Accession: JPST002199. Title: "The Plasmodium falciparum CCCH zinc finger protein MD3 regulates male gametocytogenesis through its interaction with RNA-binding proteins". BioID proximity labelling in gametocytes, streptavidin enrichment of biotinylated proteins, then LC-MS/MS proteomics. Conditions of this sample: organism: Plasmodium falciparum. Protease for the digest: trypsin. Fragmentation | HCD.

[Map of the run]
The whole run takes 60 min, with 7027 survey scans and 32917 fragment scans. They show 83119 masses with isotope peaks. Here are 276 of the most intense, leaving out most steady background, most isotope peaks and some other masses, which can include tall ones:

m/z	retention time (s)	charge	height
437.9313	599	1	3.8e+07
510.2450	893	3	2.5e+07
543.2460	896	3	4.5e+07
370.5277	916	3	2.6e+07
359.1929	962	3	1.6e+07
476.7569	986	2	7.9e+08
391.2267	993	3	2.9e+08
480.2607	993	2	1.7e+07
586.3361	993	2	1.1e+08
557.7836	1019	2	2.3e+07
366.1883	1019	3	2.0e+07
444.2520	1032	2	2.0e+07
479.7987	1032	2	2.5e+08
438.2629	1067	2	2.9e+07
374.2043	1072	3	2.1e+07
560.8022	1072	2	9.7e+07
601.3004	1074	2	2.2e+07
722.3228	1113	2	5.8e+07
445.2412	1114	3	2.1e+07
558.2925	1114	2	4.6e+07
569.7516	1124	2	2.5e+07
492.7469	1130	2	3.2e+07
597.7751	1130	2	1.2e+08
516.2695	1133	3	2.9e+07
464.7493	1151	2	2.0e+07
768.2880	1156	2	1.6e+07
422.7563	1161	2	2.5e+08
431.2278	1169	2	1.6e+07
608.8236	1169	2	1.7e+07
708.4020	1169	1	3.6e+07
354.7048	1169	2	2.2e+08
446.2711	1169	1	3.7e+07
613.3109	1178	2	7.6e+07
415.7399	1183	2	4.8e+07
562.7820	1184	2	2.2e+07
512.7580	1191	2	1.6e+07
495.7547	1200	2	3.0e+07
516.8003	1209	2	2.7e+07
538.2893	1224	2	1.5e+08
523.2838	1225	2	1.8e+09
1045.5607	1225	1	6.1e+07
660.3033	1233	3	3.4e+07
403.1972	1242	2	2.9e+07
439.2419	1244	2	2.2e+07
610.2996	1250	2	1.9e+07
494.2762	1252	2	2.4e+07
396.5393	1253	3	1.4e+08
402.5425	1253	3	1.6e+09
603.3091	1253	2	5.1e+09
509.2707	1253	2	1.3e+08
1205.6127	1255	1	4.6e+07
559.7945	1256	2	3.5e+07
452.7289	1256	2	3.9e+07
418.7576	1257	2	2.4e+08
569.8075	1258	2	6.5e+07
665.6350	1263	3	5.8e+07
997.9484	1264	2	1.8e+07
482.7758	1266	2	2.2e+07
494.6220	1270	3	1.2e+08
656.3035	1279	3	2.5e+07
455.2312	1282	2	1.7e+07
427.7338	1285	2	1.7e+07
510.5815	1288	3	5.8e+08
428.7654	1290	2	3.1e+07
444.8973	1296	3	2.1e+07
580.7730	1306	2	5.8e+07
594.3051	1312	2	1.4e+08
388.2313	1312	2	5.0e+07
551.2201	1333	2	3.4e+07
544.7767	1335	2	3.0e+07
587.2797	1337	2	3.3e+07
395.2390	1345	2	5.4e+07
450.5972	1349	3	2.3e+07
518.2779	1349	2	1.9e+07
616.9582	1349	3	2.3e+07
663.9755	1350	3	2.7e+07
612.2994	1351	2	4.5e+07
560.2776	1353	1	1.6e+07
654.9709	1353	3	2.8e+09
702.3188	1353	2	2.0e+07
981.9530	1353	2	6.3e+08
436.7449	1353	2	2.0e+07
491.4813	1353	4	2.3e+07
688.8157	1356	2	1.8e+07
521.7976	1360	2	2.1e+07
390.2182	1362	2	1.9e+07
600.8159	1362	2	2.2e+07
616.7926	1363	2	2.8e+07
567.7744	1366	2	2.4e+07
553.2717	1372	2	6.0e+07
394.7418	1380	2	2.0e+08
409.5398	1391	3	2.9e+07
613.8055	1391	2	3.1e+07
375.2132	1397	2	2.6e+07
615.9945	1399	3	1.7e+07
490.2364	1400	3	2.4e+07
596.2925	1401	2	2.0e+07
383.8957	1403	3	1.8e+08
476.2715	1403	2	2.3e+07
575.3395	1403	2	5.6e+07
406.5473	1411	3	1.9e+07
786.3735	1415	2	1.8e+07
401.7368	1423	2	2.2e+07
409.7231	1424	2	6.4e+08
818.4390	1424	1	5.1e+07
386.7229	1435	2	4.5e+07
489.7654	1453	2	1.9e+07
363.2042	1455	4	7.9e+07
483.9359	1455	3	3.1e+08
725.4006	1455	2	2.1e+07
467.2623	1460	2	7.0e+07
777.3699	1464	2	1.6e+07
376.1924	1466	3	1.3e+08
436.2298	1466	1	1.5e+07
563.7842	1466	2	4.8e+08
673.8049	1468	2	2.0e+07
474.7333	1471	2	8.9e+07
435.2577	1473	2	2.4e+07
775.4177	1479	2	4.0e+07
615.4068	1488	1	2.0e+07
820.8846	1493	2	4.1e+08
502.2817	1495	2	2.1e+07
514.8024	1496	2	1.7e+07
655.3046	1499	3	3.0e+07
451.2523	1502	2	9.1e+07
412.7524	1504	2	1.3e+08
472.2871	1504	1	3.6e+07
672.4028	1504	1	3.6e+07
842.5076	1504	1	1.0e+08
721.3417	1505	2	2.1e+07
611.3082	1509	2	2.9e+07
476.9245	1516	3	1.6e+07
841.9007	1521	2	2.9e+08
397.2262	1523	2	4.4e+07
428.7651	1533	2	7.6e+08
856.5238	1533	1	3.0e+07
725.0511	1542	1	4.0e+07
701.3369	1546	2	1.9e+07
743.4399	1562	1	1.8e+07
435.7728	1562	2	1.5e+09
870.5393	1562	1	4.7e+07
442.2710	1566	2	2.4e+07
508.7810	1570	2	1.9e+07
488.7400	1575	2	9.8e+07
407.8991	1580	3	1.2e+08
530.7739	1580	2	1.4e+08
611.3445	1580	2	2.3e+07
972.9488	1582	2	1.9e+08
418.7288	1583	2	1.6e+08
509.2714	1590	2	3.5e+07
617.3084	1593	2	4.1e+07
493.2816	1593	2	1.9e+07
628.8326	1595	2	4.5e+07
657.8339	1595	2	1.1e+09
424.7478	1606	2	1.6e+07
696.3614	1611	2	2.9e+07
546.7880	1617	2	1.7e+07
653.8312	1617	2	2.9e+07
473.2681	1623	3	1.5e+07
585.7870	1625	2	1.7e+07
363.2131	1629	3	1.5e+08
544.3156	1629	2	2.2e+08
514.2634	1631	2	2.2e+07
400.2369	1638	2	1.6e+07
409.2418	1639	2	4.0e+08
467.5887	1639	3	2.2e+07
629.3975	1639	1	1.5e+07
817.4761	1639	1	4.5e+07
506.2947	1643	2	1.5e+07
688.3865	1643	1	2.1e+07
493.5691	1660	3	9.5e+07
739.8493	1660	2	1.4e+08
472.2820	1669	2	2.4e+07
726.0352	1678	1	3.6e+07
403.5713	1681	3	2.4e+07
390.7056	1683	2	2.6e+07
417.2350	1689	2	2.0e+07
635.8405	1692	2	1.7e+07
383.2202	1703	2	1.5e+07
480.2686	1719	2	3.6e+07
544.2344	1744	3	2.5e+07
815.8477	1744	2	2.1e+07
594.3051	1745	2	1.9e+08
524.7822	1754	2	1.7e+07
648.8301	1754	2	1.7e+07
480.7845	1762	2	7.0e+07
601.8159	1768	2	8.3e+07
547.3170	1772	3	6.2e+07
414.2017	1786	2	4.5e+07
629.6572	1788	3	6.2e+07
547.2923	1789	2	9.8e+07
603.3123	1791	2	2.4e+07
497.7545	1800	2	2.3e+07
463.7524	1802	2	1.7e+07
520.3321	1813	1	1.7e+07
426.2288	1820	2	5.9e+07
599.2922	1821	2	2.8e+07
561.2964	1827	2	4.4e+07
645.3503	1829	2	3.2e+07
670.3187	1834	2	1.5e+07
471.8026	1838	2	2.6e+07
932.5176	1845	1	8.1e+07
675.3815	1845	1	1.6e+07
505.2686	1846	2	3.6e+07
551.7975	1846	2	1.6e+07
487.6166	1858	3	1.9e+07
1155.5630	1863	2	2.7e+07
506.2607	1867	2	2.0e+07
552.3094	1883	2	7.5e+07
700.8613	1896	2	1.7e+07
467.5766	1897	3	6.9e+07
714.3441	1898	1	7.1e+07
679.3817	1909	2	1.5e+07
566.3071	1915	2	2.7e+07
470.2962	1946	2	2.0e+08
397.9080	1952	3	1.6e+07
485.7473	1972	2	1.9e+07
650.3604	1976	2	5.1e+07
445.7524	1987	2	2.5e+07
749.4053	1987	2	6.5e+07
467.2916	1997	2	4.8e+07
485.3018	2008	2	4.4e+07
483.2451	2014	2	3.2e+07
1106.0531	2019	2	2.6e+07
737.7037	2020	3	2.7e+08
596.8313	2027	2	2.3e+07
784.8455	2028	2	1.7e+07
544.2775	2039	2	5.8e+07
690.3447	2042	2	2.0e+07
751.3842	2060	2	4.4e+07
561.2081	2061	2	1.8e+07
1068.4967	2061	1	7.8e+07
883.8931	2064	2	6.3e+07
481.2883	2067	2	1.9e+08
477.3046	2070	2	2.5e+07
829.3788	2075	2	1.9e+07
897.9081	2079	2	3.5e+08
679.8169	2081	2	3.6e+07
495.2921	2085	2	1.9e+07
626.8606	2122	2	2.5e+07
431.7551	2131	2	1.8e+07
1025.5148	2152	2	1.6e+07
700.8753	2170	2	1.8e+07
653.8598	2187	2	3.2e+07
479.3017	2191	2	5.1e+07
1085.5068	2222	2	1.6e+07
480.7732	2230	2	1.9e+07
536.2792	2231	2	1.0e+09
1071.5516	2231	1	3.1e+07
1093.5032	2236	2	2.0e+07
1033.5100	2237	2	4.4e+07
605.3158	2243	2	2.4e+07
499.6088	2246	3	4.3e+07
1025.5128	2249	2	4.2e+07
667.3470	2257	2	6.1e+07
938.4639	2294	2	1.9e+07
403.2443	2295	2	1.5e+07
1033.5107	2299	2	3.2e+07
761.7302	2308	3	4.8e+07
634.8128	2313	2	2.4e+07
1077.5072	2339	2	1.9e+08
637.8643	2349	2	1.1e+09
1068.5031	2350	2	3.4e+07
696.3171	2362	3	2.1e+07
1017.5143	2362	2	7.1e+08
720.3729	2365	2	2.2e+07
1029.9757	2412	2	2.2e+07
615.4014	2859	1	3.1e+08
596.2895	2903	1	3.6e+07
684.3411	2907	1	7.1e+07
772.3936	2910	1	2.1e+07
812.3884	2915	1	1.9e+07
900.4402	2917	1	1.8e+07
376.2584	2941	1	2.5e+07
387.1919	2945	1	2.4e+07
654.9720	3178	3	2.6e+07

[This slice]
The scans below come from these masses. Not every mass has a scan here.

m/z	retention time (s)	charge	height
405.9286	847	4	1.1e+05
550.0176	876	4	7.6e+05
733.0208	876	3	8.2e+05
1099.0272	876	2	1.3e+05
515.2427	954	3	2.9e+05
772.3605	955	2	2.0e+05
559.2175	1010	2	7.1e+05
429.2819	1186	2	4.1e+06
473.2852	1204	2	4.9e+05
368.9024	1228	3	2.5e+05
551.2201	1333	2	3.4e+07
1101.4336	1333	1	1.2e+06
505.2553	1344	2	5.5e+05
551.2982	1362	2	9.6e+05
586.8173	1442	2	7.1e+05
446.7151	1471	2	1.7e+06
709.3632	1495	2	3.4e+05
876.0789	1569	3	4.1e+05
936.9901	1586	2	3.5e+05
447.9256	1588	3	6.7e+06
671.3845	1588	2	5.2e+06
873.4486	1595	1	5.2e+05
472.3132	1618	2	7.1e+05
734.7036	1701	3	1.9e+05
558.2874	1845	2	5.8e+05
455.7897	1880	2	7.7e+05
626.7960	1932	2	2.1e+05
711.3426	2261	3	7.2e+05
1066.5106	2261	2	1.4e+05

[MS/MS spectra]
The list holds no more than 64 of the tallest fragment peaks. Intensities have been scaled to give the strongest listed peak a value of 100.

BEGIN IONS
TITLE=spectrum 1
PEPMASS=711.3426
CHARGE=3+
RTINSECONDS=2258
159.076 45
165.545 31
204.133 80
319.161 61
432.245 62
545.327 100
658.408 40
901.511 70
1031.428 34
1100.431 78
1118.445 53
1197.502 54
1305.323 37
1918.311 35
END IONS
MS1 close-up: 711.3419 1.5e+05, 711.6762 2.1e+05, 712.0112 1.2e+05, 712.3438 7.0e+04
Peak annotations: y2 204.13, y3 319.16, y4 432.25, y5 545.33, y6 658.41, y8 901.51, b10 1118.45, b10-H2O 1100.43, a2 159.08
Putative peptide: DATNEHAYESLNELILDGK
Estimated confidence: 90%

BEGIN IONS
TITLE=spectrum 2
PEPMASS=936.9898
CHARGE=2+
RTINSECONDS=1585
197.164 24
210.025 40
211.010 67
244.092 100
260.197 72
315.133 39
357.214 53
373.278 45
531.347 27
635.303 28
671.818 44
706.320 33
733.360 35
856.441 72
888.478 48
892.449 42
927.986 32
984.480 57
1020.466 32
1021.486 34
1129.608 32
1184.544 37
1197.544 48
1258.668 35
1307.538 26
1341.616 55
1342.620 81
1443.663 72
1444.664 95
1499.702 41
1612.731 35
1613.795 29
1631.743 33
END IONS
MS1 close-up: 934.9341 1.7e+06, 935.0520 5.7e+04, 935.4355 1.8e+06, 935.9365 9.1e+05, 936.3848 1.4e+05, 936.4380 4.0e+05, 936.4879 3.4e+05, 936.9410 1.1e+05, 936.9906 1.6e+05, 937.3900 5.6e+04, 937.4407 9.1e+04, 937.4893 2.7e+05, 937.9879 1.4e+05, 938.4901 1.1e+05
Peak annotations: y2 260.20, y3 373.28, y5 531.35, y8 888.48, y10 1129.61, y11 1258.67, b3 357.21, b7 856.44, b11 1341.62, b13 1499.70, y14-NH3 1613.80, b12-NH3 2+ 706.32, p-NH3 2+ 927.99, b11 isotope 1342.62
Putative peptide: KIDQEELQNNESALIK via the M+1 peak
Estimated confidence: 99%

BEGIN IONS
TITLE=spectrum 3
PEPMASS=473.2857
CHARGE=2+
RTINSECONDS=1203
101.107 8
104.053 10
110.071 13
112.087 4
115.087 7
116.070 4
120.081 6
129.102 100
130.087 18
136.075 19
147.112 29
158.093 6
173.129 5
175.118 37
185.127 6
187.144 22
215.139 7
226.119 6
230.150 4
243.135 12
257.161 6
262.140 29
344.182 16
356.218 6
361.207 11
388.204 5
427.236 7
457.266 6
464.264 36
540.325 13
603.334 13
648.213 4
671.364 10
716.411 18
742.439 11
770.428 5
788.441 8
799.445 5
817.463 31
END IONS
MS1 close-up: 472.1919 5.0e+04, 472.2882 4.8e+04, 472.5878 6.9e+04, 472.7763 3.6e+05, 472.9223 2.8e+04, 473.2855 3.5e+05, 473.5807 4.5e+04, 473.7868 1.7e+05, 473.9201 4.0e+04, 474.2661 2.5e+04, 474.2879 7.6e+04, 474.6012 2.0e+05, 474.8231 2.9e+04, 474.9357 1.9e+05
Peak annotations: y1 147.11, y2 262.14, y3 361.21, y5 603.33, y6 716.41, y7 817.46, b2 230.15, b7 799.45, y1-H2O 129.10, y1-NH3 130.09, y3-NH3 344.18, y4-NH3 457.27, a1 101.11, int. IEL 356.22
Putative peptide: KTIELVDK
Estimated confidence: 99%

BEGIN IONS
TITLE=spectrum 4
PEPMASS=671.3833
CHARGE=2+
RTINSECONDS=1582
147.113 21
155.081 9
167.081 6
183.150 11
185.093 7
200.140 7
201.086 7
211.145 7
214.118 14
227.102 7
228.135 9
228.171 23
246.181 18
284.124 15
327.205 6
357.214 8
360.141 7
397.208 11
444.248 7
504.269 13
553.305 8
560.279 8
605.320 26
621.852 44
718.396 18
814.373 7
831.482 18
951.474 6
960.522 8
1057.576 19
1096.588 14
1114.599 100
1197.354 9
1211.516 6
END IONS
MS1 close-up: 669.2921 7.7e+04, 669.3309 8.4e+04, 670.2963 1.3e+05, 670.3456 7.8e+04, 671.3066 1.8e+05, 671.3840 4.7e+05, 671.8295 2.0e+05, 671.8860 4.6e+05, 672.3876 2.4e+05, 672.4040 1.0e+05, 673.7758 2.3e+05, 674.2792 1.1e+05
Peak annotations: y1 147.11, y2 246.18, y4 504.27, y5 605.32, y6 718.40, y7 831.48, y8 960.52, y9 1057.58, y10 1114.60, y11 2+ 621.85, b2 228.17, b10 1096.59, y3-H2O 357.21, b2-NH3 211.15, int. GP 155.08, int. PE 227.10, int. GPE 284.12, int. TEE 360.14, int. GPEI 397.21
Putative peptide: VKGPEIITEEVK
Estimated confidence: 99%

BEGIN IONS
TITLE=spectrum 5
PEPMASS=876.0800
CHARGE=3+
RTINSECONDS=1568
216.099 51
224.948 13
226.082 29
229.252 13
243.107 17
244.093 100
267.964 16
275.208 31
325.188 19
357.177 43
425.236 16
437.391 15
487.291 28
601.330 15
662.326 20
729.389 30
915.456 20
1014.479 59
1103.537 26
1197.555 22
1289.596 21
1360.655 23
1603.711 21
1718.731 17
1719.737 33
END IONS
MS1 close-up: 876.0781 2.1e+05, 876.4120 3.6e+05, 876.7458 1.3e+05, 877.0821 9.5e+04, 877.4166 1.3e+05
Peak annotations: y2 275.21, y4 487.29, y5 601.33, y6 729.39, y8 915.46, y10 1103.54, y12 1289.60, y15 1603.71, y19 2+ 1014.48, b2 244.09, b3 357.18, b2-H2O 226.08, a2 216.10, int. QN 243.11, int. NPL 325.19
Putative peptide: NEIQNPLVDNEAADSTADQNPDKK
Estimated confidence: 99%

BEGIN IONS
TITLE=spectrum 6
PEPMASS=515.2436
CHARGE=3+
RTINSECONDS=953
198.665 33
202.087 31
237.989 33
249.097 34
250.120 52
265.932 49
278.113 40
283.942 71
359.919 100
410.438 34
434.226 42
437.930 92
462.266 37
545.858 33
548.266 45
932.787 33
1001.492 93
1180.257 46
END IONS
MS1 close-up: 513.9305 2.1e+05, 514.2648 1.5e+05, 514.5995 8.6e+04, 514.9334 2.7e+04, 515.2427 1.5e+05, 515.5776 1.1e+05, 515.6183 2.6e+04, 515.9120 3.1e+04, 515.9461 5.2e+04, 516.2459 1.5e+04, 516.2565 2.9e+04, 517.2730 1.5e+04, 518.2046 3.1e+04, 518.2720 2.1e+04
Peak annotations: y4 434.23, y5 548.27, y9 1001.49, b2 278.11, a2 250.12
Putative peptide: NYQHPENINTGEK
Estimated confidence: 90%

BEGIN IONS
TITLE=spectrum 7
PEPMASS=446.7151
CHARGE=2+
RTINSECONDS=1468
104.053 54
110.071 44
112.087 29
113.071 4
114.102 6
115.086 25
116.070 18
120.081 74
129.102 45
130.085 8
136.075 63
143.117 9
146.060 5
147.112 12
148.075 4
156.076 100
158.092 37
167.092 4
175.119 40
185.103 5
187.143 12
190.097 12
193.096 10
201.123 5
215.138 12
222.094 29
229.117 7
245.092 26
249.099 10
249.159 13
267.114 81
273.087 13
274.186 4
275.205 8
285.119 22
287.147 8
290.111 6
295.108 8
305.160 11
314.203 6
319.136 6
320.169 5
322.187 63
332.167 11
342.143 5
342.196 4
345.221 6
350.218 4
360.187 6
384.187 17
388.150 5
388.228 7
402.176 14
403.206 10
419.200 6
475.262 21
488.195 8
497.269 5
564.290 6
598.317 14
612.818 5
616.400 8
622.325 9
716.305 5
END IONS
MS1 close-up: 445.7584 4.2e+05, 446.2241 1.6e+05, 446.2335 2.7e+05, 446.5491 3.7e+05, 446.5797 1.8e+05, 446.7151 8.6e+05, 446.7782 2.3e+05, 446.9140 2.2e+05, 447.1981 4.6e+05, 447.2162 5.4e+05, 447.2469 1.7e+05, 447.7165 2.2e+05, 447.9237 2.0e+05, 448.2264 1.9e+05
Peak annotations: y1 156.08, y2 285.12, y3 384.19, y4 497.27, y5 598.32, b2 295.11, a2 267.11, immonium M 104.05, immonium H 110.07, immonium Y 136.08
Putative peptide: MYTIVEH
Estimated confidence: 95%

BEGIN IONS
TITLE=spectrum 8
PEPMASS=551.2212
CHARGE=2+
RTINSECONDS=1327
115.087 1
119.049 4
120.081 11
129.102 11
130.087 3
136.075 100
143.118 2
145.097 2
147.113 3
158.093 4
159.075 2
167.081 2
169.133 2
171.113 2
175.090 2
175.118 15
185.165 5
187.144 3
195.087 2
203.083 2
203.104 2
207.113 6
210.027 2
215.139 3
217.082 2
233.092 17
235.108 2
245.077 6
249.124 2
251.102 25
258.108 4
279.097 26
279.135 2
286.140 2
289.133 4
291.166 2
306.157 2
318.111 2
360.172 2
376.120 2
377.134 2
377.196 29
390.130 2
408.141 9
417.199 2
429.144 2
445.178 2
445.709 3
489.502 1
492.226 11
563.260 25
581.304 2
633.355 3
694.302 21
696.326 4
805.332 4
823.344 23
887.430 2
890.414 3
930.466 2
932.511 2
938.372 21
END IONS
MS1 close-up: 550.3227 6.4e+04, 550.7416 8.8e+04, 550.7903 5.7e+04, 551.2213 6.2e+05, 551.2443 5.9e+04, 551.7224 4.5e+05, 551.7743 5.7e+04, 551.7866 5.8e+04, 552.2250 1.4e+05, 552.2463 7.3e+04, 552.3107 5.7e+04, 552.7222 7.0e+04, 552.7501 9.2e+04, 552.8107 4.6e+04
Peak annotations: y1 175.12, y2 306.16, y3 377.20, y4 492.23, y5 563.26, y6 694.30, y7 823.34, y8 938.37, b2 279.10, b3 408.14, y1-NH3 158.09, y2-NH3 289.13, y3-NH3 360.17, y7-H2O 805.33, b3-H2O 390.13, a2 251.10, int. MA-CO 175.09, int. MA 203.08, int. DE-CO 217.08, int. DE 245.08, int. ADA 258.11, int. MAD 318.11, int. DEM 376.12, immonium Y 136.08
Putative peptide: YDEMADAMR
Estimated confidence: 99%

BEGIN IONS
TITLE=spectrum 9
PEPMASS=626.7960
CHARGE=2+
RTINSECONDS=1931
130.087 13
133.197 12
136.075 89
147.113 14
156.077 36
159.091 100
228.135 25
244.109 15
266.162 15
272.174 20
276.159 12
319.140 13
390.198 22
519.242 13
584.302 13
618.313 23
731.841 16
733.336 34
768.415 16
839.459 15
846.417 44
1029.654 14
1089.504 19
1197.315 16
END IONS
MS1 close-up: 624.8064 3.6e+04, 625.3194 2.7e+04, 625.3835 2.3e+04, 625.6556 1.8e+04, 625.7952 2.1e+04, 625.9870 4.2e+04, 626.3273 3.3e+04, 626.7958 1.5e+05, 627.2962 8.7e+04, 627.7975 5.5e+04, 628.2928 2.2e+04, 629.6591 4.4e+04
Peak annotations: y1 147.11, y2 276.16, y3 390.20, y4 519.24, y5 618.31, y6 733.34, y7 846.42, y9 1089.50, y1-NH3 130.09, int. GW 244.11, immonium Y 136.08, immonium W 159.09
Putative peptide: YGWLDVENEK
Estimated confidence: 99%

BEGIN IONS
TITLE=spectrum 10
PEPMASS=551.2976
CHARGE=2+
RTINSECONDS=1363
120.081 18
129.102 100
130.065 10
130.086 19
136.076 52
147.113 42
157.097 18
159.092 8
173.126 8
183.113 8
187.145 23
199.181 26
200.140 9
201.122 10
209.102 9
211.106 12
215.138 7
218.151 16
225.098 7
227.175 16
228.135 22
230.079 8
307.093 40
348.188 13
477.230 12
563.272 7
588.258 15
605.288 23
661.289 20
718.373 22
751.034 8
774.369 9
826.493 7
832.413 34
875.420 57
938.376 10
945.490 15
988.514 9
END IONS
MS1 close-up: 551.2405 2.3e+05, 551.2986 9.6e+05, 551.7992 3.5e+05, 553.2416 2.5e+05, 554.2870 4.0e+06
Peak annotations: y1 147.11, y3 348.19, y4 477.23, y5 605.29, y6 718.37, y7 832.41, y8 945.49, b2 157.10, y1-NH3 130.09, y5-NH3 588.26, a2 129.10, int. IN-CO 200.14, int. IN 228.14
Putative peptide: GVINIQENSK
Estimated confidence: 99%

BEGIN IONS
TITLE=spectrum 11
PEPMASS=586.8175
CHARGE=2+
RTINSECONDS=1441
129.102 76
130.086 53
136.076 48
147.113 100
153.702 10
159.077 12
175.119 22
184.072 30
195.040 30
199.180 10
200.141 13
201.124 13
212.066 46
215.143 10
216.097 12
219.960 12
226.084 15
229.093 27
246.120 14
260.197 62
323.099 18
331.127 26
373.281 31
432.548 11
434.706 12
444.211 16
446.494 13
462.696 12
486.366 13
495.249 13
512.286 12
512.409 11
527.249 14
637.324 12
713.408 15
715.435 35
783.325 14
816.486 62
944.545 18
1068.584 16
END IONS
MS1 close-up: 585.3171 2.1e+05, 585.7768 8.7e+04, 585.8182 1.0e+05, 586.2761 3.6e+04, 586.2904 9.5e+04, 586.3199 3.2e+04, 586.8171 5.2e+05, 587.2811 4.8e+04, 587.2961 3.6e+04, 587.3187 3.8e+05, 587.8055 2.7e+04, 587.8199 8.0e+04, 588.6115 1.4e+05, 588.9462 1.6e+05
Peak annotations: y1 147.11, y2 260.20, y3 373.28, y4 486.37, y6 715.44, y7 816.49, y8 944.55, b2 229.09, y1-H2O 129.10, y1-NH3 130.09, b2-NH3 212.07, b7-NH3 783.33, int. TN 216.10, int. TND 331.13, int. TNDI 444.21
Putative peptide: NNQTNDIIIK
Estimated confidence: 99%

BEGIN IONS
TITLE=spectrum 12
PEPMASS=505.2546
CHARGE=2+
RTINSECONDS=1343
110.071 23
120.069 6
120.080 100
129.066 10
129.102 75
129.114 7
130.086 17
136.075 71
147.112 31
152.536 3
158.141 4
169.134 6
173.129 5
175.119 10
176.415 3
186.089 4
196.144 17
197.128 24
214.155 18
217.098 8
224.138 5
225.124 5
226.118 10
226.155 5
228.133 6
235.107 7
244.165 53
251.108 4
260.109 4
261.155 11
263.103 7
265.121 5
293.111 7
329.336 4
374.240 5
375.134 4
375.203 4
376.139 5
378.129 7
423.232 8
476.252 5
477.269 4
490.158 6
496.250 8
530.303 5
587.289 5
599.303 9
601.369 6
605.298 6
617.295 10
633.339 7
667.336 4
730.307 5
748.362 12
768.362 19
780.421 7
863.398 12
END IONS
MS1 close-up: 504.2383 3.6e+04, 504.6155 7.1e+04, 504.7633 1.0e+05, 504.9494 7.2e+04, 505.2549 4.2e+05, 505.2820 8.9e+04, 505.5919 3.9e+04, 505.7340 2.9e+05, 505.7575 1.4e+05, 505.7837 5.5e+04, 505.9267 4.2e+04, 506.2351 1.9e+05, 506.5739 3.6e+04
Peak annotations: y1 147.11, y2 244.17, y3 375.20, y4 476.25, y5 605.30, y6 768.36, b7 863.40, y1-H2O 129.10, y1-NH3 130.09, y2-H2O 226.16, y5-H2O 587.29, b2-H2O 224.14, b2-NH3 225.12, b5-H2O 617.30, a2 214.16, p-H2O 2+ 496.25, immonium Y 136.08
Putative peptide: QIYETMPK
Estimated confidence: 99%

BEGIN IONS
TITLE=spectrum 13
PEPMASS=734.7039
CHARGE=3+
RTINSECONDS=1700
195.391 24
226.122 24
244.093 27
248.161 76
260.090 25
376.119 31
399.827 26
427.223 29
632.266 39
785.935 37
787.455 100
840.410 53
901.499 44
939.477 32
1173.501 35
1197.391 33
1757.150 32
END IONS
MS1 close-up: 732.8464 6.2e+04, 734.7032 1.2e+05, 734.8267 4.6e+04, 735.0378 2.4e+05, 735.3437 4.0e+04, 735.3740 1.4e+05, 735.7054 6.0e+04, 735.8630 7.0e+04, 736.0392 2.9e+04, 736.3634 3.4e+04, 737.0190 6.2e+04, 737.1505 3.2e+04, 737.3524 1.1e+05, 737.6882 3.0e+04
Peak annotations: y2 248.16, y7 787.46, y8 901.50, y14 2+ 785.94, b5 632.27, b10 1173.50, int. EN 244.09
Putative peptide: KENEMPSEDLKNPSELITK
Estimated confidence: 90%

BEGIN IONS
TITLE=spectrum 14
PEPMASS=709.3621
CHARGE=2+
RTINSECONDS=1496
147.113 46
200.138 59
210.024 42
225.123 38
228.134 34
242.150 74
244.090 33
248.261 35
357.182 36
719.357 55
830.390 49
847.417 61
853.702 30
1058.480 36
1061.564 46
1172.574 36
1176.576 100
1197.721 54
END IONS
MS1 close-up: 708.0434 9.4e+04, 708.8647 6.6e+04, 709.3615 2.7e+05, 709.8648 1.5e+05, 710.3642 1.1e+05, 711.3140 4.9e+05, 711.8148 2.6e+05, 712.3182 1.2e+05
Peak annotations: y1 147.11, y6 719.36, y7 847.42, y10 1176.58, b2 242.15, y7-NH3 830.39, b2-NH3 225.12
Putative peptide: IQDTIQDTIQDK
Estimated confidence: 90%

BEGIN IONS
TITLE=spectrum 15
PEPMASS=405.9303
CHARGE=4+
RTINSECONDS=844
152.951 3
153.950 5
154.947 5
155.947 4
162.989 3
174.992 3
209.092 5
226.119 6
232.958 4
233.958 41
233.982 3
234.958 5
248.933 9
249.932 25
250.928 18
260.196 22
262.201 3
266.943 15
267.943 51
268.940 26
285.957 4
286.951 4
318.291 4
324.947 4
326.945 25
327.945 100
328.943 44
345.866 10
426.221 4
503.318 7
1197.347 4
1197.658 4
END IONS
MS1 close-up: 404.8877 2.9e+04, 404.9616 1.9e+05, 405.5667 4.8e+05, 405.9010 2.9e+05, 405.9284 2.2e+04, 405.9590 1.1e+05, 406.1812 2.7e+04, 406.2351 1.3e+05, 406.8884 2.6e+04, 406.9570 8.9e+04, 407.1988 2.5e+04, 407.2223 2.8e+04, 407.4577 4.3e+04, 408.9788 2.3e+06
Peak annotations: nothing assigned
Putative peptide: unknown

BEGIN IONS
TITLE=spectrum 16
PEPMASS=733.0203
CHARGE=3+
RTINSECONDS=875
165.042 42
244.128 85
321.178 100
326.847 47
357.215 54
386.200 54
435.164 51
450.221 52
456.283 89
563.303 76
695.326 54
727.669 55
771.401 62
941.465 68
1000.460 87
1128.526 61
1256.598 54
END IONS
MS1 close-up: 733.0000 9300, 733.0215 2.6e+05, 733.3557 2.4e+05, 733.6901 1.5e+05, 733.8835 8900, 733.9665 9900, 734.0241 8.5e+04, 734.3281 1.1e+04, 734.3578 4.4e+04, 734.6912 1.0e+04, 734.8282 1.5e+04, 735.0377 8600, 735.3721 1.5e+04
Peak annotations: y3 321.18, y4 450.22, y5 563.30, y7 771.40, y7 2+ 386.20, y9 1000.46, y10 1128.53, y11 1256.60, y18 3+ 695.33, b3 357.22, b4 456.28, b8 941.47, int. DK 244.13
Putative peptide: IDKVNQQDQQNDAHIESSK
Estimated confidence: 99%

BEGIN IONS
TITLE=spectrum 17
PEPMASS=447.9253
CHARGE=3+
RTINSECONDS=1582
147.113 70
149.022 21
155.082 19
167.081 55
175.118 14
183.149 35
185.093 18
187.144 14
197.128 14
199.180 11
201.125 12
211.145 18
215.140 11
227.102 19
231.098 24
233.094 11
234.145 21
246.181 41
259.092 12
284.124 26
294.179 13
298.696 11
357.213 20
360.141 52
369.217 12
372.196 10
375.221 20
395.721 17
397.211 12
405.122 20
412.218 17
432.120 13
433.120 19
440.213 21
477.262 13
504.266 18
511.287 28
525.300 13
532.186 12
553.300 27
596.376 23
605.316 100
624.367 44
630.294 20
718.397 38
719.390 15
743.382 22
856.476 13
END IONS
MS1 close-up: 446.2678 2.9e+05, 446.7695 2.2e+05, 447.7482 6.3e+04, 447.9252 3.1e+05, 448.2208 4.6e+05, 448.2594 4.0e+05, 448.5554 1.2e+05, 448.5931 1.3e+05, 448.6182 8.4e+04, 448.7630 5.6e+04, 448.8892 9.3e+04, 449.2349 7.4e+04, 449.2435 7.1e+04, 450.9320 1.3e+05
Same neutral mass as scan 4, at another charge and at about the same time. Shared peaks include scan 4's y1, y2, y4, y5 and y6.
Peak annotations: y1 147.11, y2 246.18, y3 375.22, y4 504.27, y5 605.32, y6 718.40, b5 511.29, b6 624.37, y3-H2O 357.21, b2-NH3 211.15, a6 596.38, int. GPE 284.12, int. TEE 360.14, int. GPEI 397.21, int. KGPE 412.22
Putative peptide: VKGPEIITEEVK
Estimated confidence: 99%

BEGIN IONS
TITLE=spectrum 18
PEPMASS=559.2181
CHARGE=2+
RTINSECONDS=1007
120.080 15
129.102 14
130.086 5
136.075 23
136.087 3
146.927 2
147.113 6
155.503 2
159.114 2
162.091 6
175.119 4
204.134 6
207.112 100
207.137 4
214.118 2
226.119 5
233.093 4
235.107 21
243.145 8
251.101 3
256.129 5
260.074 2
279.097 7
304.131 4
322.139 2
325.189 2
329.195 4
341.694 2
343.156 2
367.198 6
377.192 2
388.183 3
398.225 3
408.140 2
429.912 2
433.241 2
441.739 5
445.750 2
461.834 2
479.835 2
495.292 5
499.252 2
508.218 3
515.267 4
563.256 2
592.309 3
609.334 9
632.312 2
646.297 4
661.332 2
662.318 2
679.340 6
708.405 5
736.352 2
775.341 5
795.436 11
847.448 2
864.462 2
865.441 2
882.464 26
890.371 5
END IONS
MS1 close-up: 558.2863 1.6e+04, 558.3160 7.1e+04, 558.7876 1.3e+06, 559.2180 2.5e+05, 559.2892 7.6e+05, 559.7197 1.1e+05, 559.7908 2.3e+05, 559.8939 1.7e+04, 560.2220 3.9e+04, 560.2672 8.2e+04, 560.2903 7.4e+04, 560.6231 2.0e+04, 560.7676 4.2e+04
Against scan 8, this peptide measures about 15.99 Da heavier. The peaks in common include scan 8's b2, b3, y1 and y5.
Peak annotations: y1 175.12, y5 563.26, b2 279.10, b3 408.14, y6-CH4SO 646.30, y7-CH4SO 775.34, y8-CH4SO 890.37, a2 251.10, immonium Y 136.08
Putative peptide: YDEM[Oxidation]ADAMR
Estimated confidence: 80%
Close rivals: YDEMADAM[Oxidation]R, 10%

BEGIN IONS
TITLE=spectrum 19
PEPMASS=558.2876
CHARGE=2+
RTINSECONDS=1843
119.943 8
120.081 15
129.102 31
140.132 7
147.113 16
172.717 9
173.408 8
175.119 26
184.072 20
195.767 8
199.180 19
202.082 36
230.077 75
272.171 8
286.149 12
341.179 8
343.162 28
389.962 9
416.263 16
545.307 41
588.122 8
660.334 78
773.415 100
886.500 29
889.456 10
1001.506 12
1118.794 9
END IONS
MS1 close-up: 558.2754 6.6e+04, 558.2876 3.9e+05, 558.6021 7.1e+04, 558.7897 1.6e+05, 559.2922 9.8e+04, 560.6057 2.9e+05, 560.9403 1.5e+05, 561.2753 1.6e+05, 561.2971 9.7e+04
Peak annotations: y1 175.12, y3 416.26, y4 545.31, y5 660.33, y6 773.42, y7 886.50, b2 230.08, b3 343.16, y2-NH3 286.15, a2 202.08
Putative peptide: NDIIDELQR
Estimated confidence: 99%

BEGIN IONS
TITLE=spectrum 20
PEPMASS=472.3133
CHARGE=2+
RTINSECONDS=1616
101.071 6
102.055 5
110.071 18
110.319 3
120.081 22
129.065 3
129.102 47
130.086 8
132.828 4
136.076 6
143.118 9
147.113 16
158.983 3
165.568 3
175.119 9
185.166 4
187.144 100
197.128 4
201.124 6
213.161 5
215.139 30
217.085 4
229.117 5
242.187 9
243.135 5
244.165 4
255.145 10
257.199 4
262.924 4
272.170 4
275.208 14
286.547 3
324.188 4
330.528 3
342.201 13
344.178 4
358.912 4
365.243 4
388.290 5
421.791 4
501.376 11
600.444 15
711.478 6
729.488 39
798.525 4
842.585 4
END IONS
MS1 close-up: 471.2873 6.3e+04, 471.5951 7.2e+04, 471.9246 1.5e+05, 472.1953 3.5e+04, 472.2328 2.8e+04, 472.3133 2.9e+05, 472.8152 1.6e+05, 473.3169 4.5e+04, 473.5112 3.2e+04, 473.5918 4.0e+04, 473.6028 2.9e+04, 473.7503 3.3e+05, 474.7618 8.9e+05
Peak annotations: y1 147.11, y2 275.21, y3 388.29, y4 501.38, y5 600.44, y6 729.49, y6 2+ 365.24, y7 2+ 421.79, b2 215.14, b3 344.18, y1-H2O 129.10, y1-NH3 130.09, y2-H2O 257.20, y6-H2O 711.48, b2-H2O 197.13, a2 187.14, int. VL-CO 185.17, int. EV-CO 201.12, int. VL 213.16, int. EV 229.12, int. LK 242.19, int. LE 243.14, int. LEV 342.20, immonium E 102.06
Putative peptide: TLEVLLKK
Estimated confidence: 99%

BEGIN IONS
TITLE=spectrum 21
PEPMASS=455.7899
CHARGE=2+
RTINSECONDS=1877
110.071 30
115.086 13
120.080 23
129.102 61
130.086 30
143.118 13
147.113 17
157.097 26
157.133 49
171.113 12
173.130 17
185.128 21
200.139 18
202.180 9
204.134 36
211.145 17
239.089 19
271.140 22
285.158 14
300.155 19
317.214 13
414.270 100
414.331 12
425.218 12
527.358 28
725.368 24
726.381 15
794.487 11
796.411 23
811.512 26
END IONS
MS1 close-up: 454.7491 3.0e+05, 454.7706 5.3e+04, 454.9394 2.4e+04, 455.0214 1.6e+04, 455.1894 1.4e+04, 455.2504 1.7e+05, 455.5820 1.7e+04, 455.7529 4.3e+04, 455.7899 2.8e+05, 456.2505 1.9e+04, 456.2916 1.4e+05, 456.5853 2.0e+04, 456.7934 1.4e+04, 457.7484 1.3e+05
Peak annotations: y1 147.11, y2 204.13, y3 317.21, y4 414.27, y5 527.36, y8 811.51, b2 157.10, b3 271.14, y1-NH3 130.09, y8-NH3 794.49, a2 129.10, int. IG-CO 143.12, int. IG 171.11, int. LP 211.15, int. GNI 285.16
Putative peptide: VGNILPIGK
Estimated confidence: 99%

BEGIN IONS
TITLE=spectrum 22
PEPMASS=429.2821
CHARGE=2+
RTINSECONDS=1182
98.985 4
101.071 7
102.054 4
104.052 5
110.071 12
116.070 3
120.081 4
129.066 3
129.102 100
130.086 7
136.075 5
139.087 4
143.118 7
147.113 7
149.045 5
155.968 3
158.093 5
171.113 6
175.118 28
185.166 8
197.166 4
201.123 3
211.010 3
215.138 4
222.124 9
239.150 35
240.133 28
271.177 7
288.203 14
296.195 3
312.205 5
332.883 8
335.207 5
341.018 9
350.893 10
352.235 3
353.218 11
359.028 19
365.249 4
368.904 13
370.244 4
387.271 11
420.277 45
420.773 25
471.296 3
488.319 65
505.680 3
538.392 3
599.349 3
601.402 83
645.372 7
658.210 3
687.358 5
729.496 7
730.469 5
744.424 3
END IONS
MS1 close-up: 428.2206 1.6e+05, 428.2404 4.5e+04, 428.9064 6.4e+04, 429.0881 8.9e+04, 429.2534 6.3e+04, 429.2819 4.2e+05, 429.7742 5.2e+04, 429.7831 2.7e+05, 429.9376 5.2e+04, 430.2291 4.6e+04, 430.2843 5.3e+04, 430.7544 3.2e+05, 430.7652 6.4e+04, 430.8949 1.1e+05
Peak annotations: y1 175.12, y2 288.20, y3 387.27, y4 488.32, y5 601.40, y6 729.50, y6 2+ 365.25, b3 370.24, b4 471.30, y1-NH3 158.09, y2-NH3 271.18, b2-H2O 239.15, b2-NH3 240.13, b3-H2O 352.24, b3-NH3 353.22, a1 101.07, p-H2O 2+ 420.28, int. TV 201.12, int. IT 215.14
Putative peptide: QKITVLR
Estimated confidence: 99%

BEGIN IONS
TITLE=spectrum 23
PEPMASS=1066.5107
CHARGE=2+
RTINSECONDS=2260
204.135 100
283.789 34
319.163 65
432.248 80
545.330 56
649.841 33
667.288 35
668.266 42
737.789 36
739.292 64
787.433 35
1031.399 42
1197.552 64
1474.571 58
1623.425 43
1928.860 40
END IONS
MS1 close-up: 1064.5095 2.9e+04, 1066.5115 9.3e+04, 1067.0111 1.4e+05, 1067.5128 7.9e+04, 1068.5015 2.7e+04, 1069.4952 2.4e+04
The same neutral mass as scan 1, in a different charge state and at about the same time. The peaks in common include scan 1's y2, y3, y4 and y5.
Peak annotations: y2 204.14, y3 319.16, y4 432.25, y5 545.33, b6 668.27, b7 739.29, b9 1031.40, b17 1928.86
Putative peptide: DATNEHAYESLNELILDGK
Estimated confidence: 90%

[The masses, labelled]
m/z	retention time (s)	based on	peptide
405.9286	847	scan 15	unassigned
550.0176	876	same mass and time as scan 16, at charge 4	IDKVNQQDQQNDAHIESSK
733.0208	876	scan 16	IDKVNQQDQQNDAHIESSK
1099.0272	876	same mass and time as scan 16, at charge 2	IDKVNQQDQQNDAHIESSK
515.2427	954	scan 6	NYQHPENINTGEK
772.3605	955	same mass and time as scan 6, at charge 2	NYQHPENINTGEK
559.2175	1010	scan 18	YDEM[Oxidation]ADAMR (site uncertain)
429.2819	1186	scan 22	QKITVLR
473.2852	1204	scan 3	KTIELVDK
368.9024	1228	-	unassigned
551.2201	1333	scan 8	YDEMADAMR
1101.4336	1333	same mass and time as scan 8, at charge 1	YDEMADAMR
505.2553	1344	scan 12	QIYETMPK
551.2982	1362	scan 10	GVINIQENSK
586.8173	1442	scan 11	NNQTNDIIIK
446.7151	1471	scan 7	MYTIVEH
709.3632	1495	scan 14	IQDTIQDTIQDK
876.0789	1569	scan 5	NEIQNPLVDNEAADSTADQNPDKK
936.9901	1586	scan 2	KIDQEELQNNESALIK via the M+1 peak
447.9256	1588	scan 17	VKGPEIITEEVK
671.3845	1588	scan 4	VKGPEIITEEVK
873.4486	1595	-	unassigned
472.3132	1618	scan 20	TLEVLLKK
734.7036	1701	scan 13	KENEMPSEDLKNPSELITK
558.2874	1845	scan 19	NDIIDELQR
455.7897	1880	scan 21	VGNILPIGK
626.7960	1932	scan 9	YGWLDVENEK
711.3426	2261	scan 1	DATNEHAYESLNELILDGK
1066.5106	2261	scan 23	DATNEHAYESLNELILDGK